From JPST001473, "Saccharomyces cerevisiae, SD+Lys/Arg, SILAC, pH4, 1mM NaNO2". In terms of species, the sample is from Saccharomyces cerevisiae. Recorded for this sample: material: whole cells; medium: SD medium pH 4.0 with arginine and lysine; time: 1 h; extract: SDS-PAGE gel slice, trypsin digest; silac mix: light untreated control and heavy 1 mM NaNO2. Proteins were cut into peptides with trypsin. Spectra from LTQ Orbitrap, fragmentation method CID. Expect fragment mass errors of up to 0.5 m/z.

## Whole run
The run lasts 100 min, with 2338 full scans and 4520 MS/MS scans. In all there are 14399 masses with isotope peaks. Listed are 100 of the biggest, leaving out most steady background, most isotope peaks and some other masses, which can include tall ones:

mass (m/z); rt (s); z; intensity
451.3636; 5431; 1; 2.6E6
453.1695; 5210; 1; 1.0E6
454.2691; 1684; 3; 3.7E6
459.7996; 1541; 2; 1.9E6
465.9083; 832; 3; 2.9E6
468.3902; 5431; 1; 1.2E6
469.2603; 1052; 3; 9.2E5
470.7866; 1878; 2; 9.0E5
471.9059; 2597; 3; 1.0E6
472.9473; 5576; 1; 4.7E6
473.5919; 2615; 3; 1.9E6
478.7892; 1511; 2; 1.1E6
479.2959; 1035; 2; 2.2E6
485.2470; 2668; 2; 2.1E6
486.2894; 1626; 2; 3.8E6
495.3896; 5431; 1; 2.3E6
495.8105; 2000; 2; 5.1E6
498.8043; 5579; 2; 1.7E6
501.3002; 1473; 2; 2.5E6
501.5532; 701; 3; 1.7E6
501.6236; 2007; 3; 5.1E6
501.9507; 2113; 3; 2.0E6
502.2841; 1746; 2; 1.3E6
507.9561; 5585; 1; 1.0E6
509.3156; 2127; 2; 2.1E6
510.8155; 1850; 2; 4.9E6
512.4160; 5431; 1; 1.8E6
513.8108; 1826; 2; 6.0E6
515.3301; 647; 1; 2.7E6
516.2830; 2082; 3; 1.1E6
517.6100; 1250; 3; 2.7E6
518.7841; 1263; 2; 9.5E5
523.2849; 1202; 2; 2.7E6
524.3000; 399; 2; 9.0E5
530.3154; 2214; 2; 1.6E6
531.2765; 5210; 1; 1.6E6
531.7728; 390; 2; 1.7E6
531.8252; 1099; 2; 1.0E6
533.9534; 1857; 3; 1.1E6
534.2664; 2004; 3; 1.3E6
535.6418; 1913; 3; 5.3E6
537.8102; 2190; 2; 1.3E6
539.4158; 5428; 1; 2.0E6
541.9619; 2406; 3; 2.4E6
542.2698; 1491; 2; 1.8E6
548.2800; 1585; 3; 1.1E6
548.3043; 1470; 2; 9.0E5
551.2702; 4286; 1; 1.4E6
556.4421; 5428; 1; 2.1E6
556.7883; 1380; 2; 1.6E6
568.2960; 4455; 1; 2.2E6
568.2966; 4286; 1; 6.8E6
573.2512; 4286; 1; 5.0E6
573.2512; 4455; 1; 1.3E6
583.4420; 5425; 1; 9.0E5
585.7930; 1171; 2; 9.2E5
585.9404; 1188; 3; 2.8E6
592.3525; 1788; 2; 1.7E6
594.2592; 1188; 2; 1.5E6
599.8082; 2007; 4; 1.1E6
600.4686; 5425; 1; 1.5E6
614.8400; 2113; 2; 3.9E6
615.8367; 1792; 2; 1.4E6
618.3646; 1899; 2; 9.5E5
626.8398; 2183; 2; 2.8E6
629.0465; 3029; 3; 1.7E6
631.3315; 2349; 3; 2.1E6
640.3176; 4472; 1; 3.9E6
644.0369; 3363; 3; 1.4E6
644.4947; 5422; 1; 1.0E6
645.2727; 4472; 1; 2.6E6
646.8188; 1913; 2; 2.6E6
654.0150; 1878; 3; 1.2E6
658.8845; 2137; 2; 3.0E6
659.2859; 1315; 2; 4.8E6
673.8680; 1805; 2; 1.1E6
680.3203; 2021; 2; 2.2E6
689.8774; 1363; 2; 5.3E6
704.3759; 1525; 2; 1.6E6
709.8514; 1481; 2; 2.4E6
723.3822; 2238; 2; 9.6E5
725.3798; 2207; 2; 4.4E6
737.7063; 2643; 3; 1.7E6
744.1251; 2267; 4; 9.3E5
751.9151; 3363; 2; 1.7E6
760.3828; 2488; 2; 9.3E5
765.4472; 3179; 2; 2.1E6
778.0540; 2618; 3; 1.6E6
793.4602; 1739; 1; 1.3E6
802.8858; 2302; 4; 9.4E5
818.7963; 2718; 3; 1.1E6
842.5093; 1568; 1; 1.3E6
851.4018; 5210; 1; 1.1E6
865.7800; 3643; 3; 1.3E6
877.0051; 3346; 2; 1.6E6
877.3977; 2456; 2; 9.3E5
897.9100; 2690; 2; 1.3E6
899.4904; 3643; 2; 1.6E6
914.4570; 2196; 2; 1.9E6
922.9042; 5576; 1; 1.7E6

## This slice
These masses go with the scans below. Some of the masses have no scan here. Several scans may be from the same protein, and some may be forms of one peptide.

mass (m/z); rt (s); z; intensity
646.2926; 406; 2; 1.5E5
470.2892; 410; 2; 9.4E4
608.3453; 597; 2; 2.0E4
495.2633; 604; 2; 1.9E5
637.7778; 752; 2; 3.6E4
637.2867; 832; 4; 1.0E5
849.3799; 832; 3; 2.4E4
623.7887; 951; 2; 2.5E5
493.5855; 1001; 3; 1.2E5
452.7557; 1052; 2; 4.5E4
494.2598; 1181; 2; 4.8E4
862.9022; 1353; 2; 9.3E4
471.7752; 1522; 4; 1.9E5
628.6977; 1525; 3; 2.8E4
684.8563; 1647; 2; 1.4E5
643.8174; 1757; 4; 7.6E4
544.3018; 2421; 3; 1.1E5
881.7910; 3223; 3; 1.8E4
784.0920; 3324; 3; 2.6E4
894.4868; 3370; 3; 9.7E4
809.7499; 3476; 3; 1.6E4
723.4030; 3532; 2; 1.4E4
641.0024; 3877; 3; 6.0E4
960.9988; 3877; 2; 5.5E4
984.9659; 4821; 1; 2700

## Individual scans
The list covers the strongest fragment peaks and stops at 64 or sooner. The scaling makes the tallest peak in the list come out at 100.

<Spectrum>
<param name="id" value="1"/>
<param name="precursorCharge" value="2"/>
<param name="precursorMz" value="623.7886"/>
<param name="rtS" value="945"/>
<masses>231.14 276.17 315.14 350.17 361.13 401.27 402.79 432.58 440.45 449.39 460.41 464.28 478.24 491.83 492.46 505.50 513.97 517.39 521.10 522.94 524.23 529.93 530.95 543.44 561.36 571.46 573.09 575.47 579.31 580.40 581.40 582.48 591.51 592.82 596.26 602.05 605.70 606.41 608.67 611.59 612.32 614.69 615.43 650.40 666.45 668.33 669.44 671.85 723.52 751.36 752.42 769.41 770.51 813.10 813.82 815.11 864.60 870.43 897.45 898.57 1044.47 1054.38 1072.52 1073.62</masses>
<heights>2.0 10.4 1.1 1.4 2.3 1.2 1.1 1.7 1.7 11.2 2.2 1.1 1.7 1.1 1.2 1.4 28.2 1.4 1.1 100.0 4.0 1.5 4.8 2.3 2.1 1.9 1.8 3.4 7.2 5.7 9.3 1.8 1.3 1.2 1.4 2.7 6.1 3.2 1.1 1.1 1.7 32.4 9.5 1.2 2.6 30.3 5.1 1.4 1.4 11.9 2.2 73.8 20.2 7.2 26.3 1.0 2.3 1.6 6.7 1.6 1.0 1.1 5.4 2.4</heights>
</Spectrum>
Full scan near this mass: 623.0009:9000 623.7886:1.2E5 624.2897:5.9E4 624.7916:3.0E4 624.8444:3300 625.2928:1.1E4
Matched peaks: y3 (361.13) | y8^2 (449.39) | b4-H2O (460.41) | y9-H2O^2 (513.97) | y9^2 (522.94) | y4 (524.23) | b5-H2O (561.36) | b5 (579.31) | y5 (581.40) | y5 iso1 (582.48) | prec-H2O^2 (614.69) | b6 (666.45) | y6 (668.33) | y6 iso1 (669.44) | y7-H2O (751.36) | y7 (769.41) | y7 iso1 (770.51) | y8 (897.45) | y8 iso1 (898.57) | b10 (1072.52) | b10 iso1 (1073.62)
Top hit: SDFKTSGYADR
Estimated confidence: very strong
Protein: 1,3-beta-glucanosyltransferase GAS1 (GAS1, P22146)

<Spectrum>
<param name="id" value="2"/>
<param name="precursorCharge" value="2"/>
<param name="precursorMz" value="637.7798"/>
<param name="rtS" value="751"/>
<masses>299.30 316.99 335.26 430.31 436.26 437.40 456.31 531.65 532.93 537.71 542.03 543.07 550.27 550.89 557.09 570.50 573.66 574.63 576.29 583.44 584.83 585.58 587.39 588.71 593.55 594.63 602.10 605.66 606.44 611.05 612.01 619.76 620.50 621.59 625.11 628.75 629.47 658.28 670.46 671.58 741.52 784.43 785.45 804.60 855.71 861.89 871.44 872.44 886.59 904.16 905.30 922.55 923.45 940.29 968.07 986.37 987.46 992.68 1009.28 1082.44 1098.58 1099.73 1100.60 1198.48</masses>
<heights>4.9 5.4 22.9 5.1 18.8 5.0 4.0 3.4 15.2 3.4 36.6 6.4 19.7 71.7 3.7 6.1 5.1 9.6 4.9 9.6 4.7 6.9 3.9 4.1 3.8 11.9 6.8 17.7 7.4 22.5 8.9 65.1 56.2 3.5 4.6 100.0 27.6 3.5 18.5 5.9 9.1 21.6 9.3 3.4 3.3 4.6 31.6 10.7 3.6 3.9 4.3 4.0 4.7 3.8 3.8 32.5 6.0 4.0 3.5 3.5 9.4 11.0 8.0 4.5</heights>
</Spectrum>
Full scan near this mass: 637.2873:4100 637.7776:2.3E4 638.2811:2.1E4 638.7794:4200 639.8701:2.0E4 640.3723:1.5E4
Matched peaks: y3 (335.26) | y4 (436.26) | y4 iso1 (437.40) | y10-H2O^2 (542.03) | y10^2 (550.89) | y5 (583.44) | b6-H2O (587.39) | y11^2 (594.63) | prec-H2O^2 (628.75) | y6 (670.46) | y6 iso1 (671.58) | y7 (784.43) | y7 iso1 (785.45) | y8 (871.44) | y8 iso1 (872.44) | b9-H2O (922.55) | b9-NH3 (923.45) | b9 (940.29) | y9 (986.37) | y9 iso1 (987.46) | y10-H2O (1082.44)
Top hit: SSNN(+0.98)SNSFTSTK
Estimated confidence: moderate
Next best: SSNNSN(+0.98)SFTSTK [very weak]; SSN(+0.98)NSNSFTSTK [very weak]
Protein: RNA polymerase II degradation factor 1 (DEF1, P35732)

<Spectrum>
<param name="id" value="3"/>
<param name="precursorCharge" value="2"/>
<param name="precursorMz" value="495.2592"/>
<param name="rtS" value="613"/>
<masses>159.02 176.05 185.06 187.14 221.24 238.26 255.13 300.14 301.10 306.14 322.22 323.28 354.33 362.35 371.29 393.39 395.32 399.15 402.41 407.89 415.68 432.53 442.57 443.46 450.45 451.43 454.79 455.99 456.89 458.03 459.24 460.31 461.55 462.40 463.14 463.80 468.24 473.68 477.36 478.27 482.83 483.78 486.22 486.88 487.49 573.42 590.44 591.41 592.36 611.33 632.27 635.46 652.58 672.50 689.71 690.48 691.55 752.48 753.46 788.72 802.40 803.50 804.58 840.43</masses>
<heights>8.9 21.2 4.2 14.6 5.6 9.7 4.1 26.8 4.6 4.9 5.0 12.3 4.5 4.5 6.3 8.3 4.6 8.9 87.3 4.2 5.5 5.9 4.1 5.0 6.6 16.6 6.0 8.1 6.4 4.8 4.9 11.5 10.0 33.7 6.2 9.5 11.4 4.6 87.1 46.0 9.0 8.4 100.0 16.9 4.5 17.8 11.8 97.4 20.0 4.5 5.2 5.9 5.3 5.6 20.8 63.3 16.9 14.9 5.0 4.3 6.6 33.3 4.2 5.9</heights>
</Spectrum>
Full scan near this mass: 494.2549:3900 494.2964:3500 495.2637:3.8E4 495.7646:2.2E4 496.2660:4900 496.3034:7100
Matched peaks: a2 (159.02) | b2 (187.14) | y2-NH3 (221.24) | y2 (238.26) | b3 (300.14) | a4 (371.29) | y7^2 (402.41) | y4 (462.40) | prec-H2O^2 (486.22) | y5-H2O (573.42) | y5 (591.41) | y5 iso1 (592.36) | y6-H2O (672.50) | y6 (690.48) | y6 iso1 (691.55) | b7 (752.48) | b7 iso1 (753.46) | y7 (803.50) | y7 iso1 (804.58)
Top hit: GELVESHSK(+4.03)
Estimated confidence: strong
Protein: Elongation factor 3A (YEF3, P16521)

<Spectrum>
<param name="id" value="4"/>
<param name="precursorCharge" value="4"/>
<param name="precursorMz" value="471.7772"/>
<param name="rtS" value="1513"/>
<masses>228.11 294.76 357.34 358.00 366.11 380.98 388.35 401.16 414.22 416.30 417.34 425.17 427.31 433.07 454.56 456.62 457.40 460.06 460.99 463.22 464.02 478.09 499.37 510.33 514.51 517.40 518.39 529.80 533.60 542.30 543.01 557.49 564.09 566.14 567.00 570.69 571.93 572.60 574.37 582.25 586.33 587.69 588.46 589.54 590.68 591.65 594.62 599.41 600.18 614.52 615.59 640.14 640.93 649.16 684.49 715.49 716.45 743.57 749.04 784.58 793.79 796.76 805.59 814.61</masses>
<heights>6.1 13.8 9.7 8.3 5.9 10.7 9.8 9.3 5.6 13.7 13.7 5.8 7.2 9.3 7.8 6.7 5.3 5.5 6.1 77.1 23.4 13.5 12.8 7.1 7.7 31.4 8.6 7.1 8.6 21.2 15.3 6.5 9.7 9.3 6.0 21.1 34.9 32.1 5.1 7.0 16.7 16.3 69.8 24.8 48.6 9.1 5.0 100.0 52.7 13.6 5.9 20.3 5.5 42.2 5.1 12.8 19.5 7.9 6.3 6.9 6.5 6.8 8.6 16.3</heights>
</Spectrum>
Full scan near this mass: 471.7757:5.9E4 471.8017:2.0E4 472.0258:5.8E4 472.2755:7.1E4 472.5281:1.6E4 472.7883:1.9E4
Matched peaks: y5^2 (294.76) | y3 (388.35) | b4 (427.31) | b12^3 (433.07) | b9^2 (478.09) | y4-H2O (499.37) | b5-H2O (510.33) | y4 (517.40) | y4 iso1 (518.39) | b10^2 (542.30) | y10^2 (570.69) | y5 (588.46) | y5 iso1 (589.54) | b11^2 (599.41) | y11^2 (614.52) | b12^2 (649.16) | b13^2 (684.49) | a7 (716.45) | b14^2 (749.04) | b15^2 (805.59)
Top hit: AVKKTESPLENVAELKK
Estimated confidence: strong
Protein: RNA polymerase II degradation factor 1 (DEF1, P35732)

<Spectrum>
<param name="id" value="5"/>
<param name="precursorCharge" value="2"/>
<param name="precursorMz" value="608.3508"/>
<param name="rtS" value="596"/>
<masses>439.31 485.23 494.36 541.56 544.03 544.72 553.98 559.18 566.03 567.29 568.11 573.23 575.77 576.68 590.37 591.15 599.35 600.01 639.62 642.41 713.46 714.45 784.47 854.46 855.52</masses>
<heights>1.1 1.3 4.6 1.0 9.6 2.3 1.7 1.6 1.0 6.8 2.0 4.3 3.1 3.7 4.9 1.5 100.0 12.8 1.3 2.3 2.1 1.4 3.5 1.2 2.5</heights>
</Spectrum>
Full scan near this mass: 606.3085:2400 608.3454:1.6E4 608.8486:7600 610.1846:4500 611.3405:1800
Matched peaks: y10^2 (494.36) | y11^2 (544.03) | prec-H2O^2 (599.35) | y6 (642.41) | y7 (713.46) | y8 (784.47) | y9 (855.52)
Top hit: EVK(+4.03)AAATAAM(+15.99)TK(+4.03)
Estimated confidence: very strong
Protein: Elongation factor 3A (YEF3, P16521)

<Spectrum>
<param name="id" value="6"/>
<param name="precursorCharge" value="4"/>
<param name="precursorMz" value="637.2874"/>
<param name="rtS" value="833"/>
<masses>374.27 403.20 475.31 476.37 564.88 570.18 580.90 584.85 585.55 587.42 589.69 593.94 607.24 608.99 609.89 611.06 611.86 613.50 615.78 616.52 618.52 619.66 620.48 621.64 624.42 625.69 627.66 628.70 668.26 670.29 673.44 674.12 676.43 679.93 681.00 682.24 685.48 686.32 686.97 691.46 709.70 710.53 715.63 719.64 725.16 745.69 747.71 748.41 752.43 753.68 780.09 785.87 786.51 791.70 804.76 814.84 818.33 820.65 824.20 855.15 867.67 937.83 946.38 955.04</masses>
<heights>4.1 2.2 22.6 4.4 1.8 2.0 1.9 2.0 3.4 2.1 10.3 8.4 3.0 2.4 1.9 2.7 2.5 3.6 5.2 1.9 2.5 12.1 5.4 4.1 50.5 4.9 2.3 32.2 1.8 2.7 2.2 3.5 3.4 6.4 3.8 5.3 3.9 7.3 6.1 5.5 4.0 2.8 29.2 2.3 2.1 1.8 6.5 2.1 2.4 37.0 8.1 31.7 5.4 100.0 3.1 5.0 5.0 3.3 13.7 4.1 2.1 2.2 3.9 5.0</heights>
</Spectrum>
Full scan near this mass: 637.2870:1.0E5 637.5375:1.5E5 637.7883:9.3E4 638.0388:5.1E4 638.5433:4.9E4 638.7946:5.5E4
Matched peaks: y3 (374.27) | b4 (403.20) | y4 (475.31) | y4 iso1 (476.37) | b12^2 (628.70) | y19^3 (715.63) | y20^3 or b14^2 (753.68) | y21^3 or b22^3 (791.70)
Top hit: SSNNSNSFTSTKHNSSNNYTQAR
Estimated confidence: very strong
Protein: RNA polymerase II degradation factor 1 (DEF1, P35732)

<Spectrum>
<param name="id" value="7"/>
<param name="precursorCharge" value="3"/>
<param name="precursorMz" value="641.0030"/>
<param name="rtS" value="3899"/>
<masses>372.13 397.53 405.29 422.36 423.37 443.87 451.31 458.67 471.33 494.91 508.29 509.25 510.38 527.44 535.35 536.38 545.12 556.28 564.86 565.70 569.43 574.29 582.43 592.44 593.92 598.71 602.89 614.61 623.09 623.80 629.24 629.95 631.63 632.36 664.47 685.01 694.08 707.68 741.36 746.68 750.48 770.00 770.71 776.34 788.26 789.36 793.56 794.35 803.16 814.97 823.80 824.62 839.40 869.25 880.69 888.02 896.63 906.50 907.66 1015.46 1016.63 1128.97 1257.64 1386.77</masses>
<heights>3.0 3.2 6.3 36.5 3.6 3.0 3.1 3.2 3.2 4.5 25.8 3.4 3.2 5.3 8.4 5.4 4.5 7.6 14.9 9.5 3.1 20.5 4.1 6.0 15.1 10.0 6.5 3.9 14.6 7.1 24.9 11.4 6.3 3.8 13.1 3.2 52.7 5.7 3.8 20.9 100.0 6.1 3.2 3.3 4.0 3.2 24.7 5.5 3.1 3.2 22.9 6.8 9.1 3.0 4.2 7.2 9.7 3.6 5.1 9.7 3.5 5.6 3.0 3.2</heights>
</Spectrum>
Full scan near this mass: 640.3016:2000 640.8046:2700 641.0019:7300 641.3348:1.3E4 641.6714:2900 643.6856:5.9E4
Matched peaks: y3-NH3 (405.29) | y3 (422.36) | y3 iso1 (423.37) | b9^2 (508.29) | y4 (535.35) | b10^2 (564.86) | b11^2 (629.24) | y5 (664.47) | b12^2 (694.08) | b13^2 (750.48) | y6 (793.56) | b14^2 (823.80) | y14^2 (839.40) | y15^2 (896.63) | y7 (906.50) | b9 (1015.46) | b9 iso1 (1016.63) | b11 (1257.64) | b12 (1386.77)
Top hit: (+42.01)-SDSQQSIKVLEELFQK
Estimated confidence: strong
Protein: Elongation factor 3A (YEF3, P16521)

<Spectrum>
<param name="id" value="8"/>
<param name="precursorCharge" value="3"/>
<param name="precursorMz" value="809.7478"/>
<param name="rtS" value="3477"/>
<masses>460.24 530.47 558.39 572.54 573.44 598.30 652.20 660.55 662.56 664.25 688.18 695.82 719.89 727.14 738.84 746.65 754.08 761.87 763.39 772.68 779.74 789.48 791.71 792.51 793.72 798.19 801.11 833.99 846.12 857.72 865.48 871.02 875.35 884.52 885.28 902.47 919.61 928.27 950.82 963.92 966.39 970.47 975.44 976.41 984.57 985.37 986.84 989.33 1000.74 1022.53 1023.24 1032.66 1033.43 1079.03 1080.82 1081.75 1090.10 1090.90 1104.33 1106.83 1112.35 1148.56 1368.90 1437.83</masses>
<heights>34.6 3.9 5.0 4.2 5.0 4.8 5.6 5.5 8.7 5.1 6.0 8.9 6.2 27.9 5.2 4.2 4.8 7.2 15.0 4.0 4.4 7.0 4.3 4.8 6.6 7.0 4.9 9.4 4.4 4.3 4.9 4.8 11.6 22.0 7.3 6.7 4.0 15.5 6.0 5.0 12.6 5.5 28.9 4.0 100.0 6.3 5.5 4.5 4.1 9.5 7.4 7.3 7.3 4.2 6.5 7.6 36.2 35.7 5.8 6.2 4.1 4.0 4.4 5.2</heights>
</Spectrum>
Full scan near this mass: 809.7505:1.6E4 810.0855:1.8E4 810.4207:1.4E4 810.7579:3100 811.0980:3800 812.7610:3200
Matched peaks: y4 (460.24) | y6 (660.55) | b10^2 (662.56) | b11^2 (719.89) | y18^3 (727.14) | b12^2 (763.39) | y7 (789.48) | b14-H2O^2 (875.35) | b14^2 or y8-H2O (884.52) | y8 (902.47) | b15^2 (928.27) | b16-H2O^2 (975.44) | b16^2 (984.57) | y18^2 (1090.10)
Top hit: FTPLK(+4.03)QFM(+15.99)YFDSLESLPDPK(+4.03)
Estimated confidence: strong
Protein: Ubiquitin-activating enzyme E1 1 (UBA1, P22515)

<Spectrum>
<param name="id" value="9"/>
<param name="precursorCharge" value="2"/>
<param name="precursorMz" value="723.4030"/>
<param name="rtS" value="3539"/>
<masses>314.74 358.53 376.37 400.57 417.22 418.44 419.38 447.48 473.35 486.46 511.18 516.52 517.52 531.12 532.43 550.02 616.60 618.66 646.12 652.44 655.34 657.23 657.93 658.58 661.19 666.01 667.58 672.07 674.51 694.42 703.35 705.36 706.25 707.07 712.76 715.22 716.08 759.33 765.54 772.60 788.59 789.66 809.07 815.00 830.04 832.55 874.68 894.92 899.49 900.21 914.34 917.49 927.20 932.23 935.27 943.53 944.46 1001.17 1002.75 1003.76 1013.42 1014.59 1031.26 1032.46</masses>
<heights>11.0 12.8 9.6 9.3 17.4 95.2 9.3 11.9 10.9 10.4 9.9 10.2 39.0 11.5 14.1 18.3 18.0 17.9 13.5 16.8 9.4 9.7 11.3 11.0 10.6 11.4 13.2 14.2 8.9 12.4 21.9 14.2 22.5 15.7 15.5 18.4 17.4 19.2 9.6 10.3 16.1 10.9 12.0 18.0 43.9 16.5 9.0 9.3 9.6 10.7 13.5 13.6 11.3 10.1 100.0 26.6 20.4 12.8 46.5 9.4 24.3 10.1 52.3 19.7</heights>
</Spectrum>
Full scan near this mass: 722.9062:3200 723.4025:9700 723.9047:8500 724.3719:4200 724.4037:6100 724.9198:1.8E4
Matched peaks: b5 (517.52) | y6 (703.35) | b10 (1031.26) | b10 iso1 (1032.46)
Top hit: K(+4.03)PETGLLSNSFSR(+6.02)
Estimated confidence: weak
Protein: Putative uncharacterized protein YER091C-A (YER091C-A, Q02590), if the peptide is right

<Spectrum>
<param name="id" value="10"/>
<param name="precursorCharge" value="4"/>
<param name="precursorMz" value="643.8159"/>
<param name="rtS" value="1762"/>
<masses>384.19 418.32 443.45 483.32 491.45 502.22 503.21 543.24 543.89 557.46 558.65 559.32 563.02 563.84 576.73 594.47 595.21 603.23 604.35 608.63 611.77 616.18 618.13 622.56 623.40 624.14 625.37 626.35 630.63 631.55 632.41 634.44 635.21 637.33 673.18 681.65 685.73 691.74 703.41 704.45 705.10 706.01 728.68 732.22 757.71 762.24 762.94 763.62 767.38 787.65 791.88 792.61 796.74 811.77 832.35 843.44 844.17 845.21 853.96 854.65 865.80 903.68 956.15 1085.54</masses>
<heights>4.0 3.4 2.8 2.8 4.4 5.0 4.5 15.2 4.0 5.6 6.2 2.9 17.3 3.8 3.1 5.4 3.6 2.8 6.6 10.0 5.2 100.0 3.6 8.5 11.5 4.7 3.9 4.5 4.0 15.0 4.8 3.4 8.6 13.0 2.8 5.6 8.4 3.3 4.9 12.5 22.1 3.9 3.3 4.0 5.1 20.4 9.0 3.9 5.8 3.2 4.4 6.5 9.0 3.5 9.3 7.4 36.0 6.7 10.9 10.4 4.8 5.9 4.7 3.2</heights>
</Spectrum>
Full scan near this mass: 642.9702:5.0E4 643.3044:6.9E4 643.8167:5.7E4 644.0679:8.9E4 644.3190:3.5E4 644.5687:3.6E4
Matched peaks: y6 (604.35) | y7 (703.41) | b6 (767.38) | y16^2 (796.74) | y8 (832.35) | y17^2 (853.96)
Top hit: (+42.01)-SNKEEHVDETSASGVKEVSSIAAR
Estimated confidence: moderate
Protein: Bud site selection protein 14 (BUD14, P27637), if the peptide is right

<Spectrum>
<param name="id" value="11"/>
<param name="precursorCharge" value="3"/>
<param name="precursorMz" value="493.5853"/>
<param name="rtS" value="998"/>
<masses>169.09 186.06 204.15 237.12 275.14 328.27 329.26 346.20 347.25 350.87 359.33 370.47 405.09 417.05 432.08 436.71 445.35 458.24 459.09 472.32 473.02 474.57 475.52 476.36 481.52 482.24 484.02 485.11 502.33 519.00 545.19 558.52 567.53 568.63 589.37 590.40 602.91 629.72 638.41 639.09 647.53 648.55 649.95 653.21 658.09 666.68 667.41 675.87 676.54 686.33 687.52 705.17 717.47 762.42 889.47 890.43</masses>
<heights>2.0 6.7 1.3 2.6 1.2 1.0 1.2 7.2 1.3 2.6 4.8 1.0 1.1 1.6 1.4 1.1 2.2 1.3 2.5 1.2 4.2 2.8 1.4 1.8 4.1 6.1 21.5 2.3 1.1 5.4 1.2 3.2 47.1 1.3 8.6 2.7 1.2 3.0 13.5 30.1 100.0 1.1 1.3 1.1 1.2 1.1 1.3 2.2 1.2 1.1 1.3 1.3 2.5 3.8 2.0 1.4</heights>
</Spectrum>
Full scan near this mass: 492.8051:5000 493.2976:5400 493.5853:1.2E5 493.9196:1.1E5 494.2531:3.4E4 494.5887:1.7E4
Matched peaks: b3 (346.20) | y7^2 (359.33) | y9^2 (445.35) | y10^2 (519.00) | y11-H2O^2 (558.52) | y11^2 (567.53) | y6 (589.37) | b12^2 or y12-H2O^2 (638.41) | y12^2 (647.53) | y7 (717.47) | b7 (762.42) | y9 (889.47)
Top hit: GKC(+57.02)PFGDKSNLAGK
Estimated confidence: very strong
Protein: Aminopeptidase Y (APE3, P37302)

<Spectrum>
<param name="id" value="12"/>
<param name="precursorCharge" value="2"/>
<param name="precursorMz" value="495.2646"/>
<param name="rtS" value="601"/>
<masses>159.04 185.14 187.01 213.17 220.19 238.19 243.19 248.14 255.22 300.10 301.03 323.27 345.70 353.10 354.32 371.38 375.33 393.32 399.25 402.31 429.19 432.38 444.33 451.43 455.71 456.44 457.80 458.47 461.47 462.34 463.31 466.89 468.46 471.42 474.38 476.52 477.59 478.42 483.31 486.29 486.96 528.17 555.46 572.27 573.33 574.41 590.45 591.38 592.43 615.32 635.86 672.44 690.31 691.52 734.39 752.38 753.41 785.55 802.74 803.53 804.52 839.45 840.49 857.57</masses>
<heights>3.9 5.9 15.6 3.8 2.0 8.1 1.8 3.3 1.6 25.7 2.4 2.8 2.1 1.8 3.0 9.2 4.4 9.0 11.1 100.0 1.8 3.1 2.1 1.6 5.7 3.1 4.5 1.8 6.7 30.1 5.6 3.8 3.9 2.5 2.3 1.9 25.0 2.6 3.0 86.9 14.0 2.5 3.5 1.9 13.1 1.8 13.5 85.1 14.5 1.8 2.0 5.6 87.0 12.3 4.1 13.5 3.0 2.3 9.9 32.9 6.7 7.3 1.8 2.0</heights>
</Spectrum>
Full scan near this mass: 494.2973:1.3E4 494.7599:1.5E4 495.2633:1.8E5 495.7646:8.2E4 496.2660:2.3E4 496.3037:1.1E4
The same precursor as scan 3 and at about the same time. The peaks in common include that scan's b3, b7, y2, y4, y5, y6, y7 and y7^2.
Matched peaks: a2 (159.04) | b2 (187.01) | y2 (238.19) | b3 (300.10) | y6^2 (345.70) | y3 (375.33) | y7-H2O^2 (393.32) | b4 (399.25) | y7^2 (402.31) | y4-H2O (444.33) | y4 (462.34) | y4 iso1 (463.31) | y8^2 (466.89) | prec-H2O^2 (486.29) | b5 (528.17) | y5-H2O (573.33) | y5 (591.38) | y5 iso1 (592.43) | b6 (615.32) | y6-H2O (672.44) | y6 (690.31) | b7-H2O (734.39) | b7 (752.38) | b7 iso1 (753.41) | y7-H2O (785.55) | y7 (803.53) | y7 iso1 (804.52) | b8 (839.45) | b8 iso1 (840.49)
Top hit: GELVESHSK(+4.03)
Estimated confidence: very strong
Protein: Elongation factor 3A (YEF3, P16521)

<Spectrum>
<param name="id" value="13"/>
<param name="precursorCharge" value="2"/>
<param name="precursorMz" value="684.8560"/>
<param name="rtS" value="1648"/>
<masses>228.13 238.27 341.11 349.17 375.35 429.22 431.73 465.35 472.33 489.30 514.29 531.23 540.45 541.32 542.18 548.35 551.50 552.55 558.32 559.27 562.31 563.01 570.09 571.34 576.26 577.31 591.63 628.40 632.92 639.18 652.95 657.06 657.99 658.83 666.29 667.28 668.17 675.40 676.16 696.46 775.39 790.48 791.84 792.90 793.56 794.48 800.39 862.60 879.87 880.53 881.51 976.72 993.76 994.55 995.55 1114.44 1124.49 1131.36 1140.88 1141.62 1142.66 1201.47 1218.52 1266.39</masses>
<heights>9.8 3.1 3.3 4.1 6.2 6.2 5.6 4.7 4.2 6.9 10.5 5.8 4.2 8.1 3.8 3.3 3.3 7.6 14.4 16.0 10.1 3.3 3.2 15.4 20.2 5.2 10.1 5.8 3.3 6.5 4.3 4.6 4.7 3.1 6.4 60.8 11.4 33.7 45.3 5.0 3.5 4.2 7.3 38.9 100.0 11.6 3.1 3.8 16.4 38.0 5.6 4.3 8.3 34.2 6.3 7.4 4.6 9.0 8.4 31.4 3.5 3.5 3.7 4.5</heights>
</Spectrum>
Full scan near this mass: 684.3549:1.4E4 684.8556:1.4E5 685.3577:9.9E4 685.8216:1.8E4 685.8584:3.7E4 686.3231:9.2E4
Matched peaks: b2 (228.13) | y2 (238.27) | b3 (375.35) | y5 (465.35) | b4-NH3 (472.33) | b4 (489.30) | a5 (548.35) | b5-H2O (558.32) | b5-NH3 (559.27) | y12-H2O^2 (562.31) | y12^2 (571.34) | b5 (576.26) | b5 iso1 (577.31) | y13^2 (628.40) | prec-H2O^2 (676.16) | y8 (696.46) | y9-H2O (775.39) | y9 (793.56) | y9 iso1 (794.48) | b8-NH3 (800.39) | y10 (880.53) | y10 iso1 (881.51) | y11 (994.55) | y11 iso1 (995.55) | y12-NH3 (1124.49) | y12 (1141.62) | y12 iso1 (1142.66) | b13 (1218.52)
Top hit: LNFNSPGSSGGISK(+4.03)
Estimated confidence: very strong
Protein: FACT complex subunit SPT16 (SPT16, P32558)

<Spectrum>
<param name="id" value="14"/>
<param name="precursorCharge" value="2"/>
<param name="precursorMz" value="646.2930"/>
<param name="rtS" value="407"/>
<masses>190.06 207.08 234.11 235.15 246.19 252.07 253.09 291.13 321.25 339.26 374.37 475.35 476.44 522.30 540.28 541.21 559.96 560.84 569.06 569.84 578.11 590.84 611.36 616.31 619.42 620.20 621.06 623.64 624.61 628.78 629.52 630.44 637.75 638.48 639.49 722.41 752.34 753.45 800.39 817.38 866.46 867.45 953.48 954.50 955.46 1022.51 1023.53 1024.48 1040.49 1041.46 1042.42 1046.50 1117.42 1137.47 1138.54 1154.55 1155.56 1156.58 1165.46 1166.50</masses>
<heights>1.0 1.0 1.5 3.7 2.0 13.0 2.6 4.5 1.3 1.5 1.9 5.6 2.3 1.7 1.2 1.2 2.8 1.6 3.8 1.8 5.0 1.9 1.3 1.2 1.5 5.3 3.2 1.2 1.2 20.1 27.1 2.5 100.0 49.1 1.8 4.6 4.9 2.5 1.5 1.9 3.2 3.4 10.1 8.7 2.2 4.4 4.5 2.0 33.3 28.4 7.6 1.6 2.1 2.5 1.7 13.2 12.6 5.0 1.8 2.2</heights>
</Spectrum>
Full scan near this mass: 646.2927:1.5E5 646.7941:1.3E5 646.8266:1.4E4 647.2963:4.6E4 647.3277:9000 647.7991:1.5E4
Matched peaks: b2-NH3 (235.15) | b2 (252.07) | y4 (475.35) | y4 iso1 (476.44) | y10^2 (578.11) | y5-H2O (620.20) | prec-H2O^2 (637.75) | y5 (638.48) | y5 iso1 (639.49) | y6 (752.34) | y6 iso1 (753.45) | y7 (866.46) | y8 (953.48) | y9-H2O (1022.51) | y9-NH3 (1023.53) | y9-NH3 iso1 (1024.48) | y9 (1040.49) | b10 (1117.42) | y10-NH3 (1137.47) | y10-NH3 iso1 (1138.54) | y10 (1154.55)
Top hit: HNSSNNYTQAR
Estimated confidence: very strong
Protein: RNA polymerase II degradation factor 1 (DEF1, P35732)

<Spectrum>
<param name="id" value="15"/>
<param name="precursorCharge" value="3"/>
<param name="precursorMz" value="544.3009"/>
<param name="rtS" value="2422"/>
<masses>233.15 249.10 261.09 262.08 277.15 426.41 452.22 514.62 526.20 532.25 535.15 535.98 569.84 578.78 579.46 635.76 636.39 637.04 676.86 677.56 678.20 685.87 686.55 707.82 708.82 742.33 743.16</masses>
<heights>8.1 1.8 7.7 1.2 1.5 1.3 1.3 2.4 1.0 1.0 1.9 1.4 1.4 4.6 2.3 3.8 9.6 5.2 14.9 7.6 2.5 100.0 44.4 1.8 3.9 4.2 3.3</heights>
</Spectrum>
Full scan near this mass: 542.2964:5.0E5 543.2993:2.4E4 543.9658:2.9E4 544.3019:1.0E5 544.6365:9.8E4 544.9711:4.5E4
Matched peaks: a2 (233.15) | y9^2 (514.62) | y10^2 (578.78) | y11^2 (636.39) | b12^2 or y12-H2O^2 (676.86) | y12^2 (685.87) | y13^2 (742.33)
Top hit: FLVDESPK(+4.03)IGDFQK(+4.03)
Estimated confidence: very strong
Protein: Endoplasmic reticulum transmembrane helix translocase (SPF1, P39986)

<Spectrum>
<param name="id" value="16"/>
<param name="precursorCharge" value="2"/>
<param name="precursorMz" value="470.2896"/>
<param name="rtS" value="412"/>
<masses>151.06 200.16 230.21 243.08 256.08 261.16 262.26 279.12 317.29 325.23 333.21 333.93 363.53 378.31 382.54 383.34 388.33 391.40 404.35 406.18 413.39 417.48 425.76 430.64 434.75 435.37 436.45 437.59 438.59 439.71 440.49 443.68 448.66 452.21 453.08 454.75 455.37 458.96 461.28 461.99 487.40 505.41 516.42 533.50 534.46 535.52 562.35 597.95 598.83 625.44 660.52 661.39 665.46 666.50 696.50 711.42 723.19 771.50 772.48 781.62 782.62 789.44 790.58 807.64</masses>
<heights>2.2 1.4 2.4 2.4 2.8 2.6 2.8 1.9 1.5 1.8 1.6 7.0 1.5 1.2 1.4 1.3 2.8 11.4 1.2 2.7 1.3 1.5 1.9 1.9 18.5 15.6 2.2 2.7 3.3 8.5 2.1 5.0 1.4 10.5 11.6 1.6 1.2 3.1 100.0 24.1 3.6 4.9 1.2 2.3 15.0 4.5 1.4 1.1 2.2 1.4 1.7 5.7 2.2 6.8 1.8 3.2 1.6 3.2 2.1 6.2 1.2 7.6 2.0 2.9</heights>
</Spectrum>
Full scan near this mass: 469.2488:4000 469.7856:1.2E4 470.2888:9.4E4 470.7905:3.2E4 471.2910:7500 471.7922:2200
Matched peaks: y1 (151.06) | b3-H2O (256.08) | y2-NH3 (262.26) | y6^2 (333.93) | b4-H2O (388.33) | y7^2 (391.40) | b4 (406.18) | y8^2 (434.75) | y4 (435.37) | y4 iso1 (436.45) | prec-H2O^2 (461.28) | b5-H2O (487.40) | b5 (505.41) | y5 (534.46) | y5 iso1 (535.52) | b7 (661.39) | y6 (666.50) | b8-H2O (771.50) | y7 (781.62) | y7 iso1 (782.62) | b8 (789.44) | b8 iso1 (790.58)
Top hit: ASDK(+4.03)VGVQK(+4.03)
Estimated confidence: very strong
Protein: Histidine biosynthesis trifunctional protein (HIS4, P00815)

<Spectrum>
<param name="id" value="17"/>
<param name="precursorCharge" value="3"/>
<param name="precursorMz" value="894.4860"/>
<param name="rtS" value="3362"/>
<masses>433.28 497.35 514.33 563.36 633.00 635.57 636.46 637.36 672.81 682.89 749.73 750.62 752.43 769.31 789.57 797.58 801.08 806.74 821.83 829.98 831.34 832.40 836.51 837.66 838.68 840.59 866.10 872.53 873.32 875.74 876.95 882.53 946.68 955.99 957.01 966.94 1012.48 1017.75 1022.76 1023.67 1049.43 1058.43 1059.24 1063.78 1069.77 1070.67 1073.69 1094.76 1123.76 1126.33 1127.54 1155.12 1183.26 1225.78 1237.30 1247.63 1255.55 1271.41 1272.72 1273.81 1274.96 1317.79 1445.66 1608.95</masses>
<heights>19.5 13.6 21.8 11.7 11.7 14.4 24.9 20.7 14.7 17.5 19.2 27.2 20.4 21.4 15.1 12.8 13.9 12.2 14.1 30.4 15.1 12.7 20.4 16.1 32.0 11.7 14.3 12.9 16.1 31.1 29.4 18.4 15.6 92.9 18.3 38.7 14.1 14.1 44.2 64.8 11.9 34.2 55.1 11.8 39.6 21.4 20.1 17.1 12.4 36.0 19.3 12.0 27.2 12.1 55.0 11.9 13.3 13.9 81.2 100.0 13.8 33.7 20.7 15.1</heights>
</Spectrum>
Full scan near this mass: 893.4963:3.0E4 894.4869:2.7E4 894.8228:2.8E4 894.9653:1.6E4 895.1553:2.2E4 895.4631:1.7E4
Matched peaks: y6 (636.46) | b12^2 (682.89) | y7 (749.73) | b17^2 (966.94) | b18^2 (1023.67) | b19^2 (1059.24) | y10 (1073.69) | b11-H2O (1247.63) | y12 (1317.79) | b14 (1608.95)
Top hit: SAVIIDNM(+15.99)C(+57.02)K(+4.03)LVEDPQVIAPFLGK(+4.03)
Estimated confidence: strong
Protein: Elongation factor 3A (YEF3, P16521)

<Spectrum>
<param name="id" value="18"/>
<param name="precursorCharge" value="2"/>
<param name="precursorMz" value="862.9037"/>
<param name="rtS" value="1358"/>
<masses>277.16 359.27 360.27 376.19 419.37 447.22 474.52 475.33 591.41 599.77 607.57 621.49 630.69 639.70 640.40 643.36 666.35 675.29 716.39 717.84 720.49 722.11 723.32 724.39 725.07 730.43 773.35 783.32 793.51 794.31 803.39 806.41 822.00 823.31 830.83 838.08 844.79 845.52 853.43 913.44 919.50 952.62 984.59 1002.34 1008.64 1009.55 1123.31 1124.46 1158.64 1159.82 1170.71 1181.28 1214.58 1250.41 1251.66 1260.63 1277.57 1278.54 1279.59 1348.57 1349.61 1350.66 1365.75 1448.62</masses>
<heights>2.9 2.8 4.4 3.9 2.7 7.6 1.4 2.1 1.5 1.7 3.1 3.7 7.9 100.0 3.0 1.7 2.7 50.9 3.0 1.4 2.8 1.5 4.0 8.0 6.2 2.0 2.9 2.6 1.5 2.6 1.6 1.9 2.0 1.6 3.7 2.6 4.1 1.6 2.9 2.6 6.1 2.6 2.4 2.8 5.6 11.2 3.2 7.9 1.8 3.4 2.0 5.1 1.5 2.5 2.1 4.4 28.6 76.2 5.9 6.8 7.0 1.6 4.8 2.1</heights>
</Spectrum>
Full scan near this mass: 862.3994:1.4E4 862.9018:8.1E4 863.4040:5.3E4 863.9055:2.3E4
Matched peaks: -
Top hit: no peptide assigned

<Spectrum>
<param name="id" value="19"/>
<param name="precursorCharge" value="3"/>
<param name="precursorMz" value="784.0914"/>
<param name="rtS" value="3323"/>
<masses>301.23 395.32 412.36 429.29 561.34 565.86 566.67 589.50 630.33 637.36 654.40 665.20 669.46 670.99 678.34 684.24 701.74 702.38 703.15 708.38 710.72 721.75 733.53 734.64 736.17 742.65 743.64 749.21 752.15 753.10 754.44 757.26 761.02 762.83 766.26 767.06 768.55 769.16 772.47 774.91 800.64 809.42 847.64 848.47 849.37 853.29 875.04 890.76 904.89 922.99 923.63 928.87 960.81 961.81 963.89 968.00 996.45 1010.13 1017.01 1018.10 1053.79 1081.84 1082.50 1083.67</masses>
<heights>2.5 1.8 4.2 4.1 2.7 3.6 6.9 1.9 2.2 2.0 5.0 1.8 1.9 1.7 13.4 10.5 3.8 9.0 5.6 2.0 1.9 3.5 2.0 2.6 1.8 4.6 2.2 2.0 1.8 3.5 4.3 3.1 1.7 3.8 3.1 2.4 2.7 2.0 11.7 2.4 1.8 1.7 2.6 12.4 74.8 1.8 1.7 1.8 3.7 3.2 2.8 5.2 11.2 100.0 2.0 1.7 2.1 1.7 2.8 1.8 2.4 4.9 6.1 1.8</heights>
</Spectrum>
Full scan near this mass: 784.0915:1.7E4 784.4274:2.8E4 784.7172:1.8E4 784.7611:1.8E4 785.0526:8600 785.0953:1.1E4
Matched peaks: b2 (301.23) | b3 (429.29) | b5 (654.40) | y19-H2O^3 (678.34) | y19^3 (684.24) | y13^2 (702.38) | b7 (848.47) | y16^2 (849.37) | y18^2 (961.81)
Top hit: WNQPQPPVPEPIAHLFPPGPK(+4.03)
Estimated confidence: very strong
Protein: Endoplasmic reticulum transmembrane helix translocase (SPF1, P39986)

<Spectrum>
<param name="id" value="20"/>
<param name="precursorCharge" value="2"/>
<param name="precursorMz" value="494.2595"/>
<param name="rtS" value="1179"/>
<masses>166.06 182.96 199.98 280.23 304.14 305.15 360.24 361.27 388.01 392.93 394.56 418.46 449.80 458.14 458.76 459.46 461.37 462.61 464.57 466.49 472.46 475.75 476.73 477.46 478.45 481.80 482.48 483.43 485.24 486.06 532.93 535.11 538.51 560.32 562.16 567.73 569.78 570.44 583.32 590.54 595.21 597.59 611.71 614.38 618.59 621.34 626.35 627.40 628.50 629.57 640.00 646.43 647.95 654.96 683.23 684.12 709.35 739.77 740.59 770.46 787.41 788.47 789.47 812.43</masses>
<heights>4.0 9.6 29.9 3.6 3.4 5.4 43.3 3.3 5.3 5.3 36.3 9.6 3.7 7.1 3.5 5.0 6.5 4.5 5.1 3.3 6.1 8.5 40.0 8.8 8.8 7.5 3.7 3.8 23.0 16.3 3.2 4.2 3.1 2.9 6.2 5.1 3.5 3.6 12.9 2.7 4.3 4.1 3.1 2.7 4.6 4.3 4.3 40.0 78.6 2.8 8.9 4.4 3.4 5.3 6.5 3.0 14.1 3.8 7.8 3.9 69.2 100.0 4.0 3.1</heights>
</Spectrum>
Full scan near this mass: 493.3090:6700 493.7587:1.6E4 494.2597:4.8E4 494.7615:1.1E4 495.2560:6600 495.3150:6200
Matched peaks: -
Top hit: unassigned

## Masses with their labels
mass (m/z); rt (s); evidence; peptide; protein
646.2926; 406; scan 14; HNSSNNYTQAR; DEF1
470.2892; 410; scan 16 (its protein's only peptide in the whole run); ASDK(+4.03)VGVQK(+4.03); HIS4 (rests on one peptide)
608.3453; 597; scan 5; EVK(+4.03)AAATAAM(+15.99)TK(+4.03); YEF3
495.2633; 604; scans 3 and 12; GELVESHSK(+4.03); YEF3
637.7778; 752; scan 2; SSNN(+0.98)SNSFTSTK (site uncertain); DEF1
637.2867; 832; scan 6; SSNNSNSFTSTKHNSSNNYTQAR; DEF1
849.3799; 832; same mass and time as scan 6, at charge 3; SSNNSNSFTSTKHNSSNNYTQAR; DEF1
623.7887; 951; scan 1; SDFKTSGYADR; GAS1
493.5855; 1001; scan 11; GKC(+57.02)PFGDKSNLAGK; APE3
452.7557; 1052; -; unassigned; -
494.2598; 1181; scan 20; unassigned; -
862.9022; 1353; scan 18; unassigned; -
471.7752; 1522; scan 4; AVKKTESPLENVAELKK; DEF1
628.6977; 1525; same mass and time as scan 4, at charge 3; AVKKTESPLENVAELKK; DEF1
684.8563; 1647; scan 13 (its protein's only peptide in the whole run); LNFNSPGSSGGISK(+4.03); SPT16 (rests on one peptide)
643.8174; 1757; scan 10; (+42.01)-SNKEEHVDETSASGVKEVSSIAAR (uncertain); BUD14, if the peptide is right
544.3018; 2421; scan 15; FLVDESPK(+4.03)IGDFQK(+4.03); SPF1
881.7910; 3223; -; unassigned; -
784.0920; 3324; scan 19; WNQPQPPVPEPIAHLFPPGPK(+4.03); SPF1
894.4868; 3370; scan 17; SAVIIDNM(+15.99)C(+57.02)K(+4.03)LVEDPQVIAPFLGK(+4.03); YEF3
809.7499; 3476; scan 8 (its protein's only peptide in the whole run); FTPLK(+4.03)QFM(+15.99)YFDSLESLPDPK(+4.03); UBA1 (rests on one peptide)
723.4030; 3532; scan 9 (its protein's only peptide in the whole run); K(+4.03)PETGLLSNSFSR(+6.02) (uncertain); YER091C-A, if the peptide is right (rests on one peptide)
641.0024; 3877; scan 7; (+42.01)-SDSQQSIKVLEELFQK; YEF3
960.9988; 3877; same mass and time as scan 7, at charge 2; (+42.01)-SDSQQSIKVLEELFQK; YEF3
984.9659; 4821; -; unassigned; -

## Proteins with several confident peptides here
- Scans 2, 4, 6 and 14: 4 peptides of RNA polymerase II degradation factor 1 (DEF1, P35732). These scans cover residues 104-126 and 254-270 of its 738 residues.
- Scans 3, 5, 7, 12 and 17: 4 peptides of Elongation factor 3A (YEF3, P16521). These scans cover residues 2-17, 185-196, 266-289 and 843-851 of its 1044 residues.
- Scans 15 and 19: 2 peptides of Endoplasmic reticulum transmembrane helix translocase (SPF1, P39986). These scans cover residues 149-162 and 867-887 of its 1215 residues.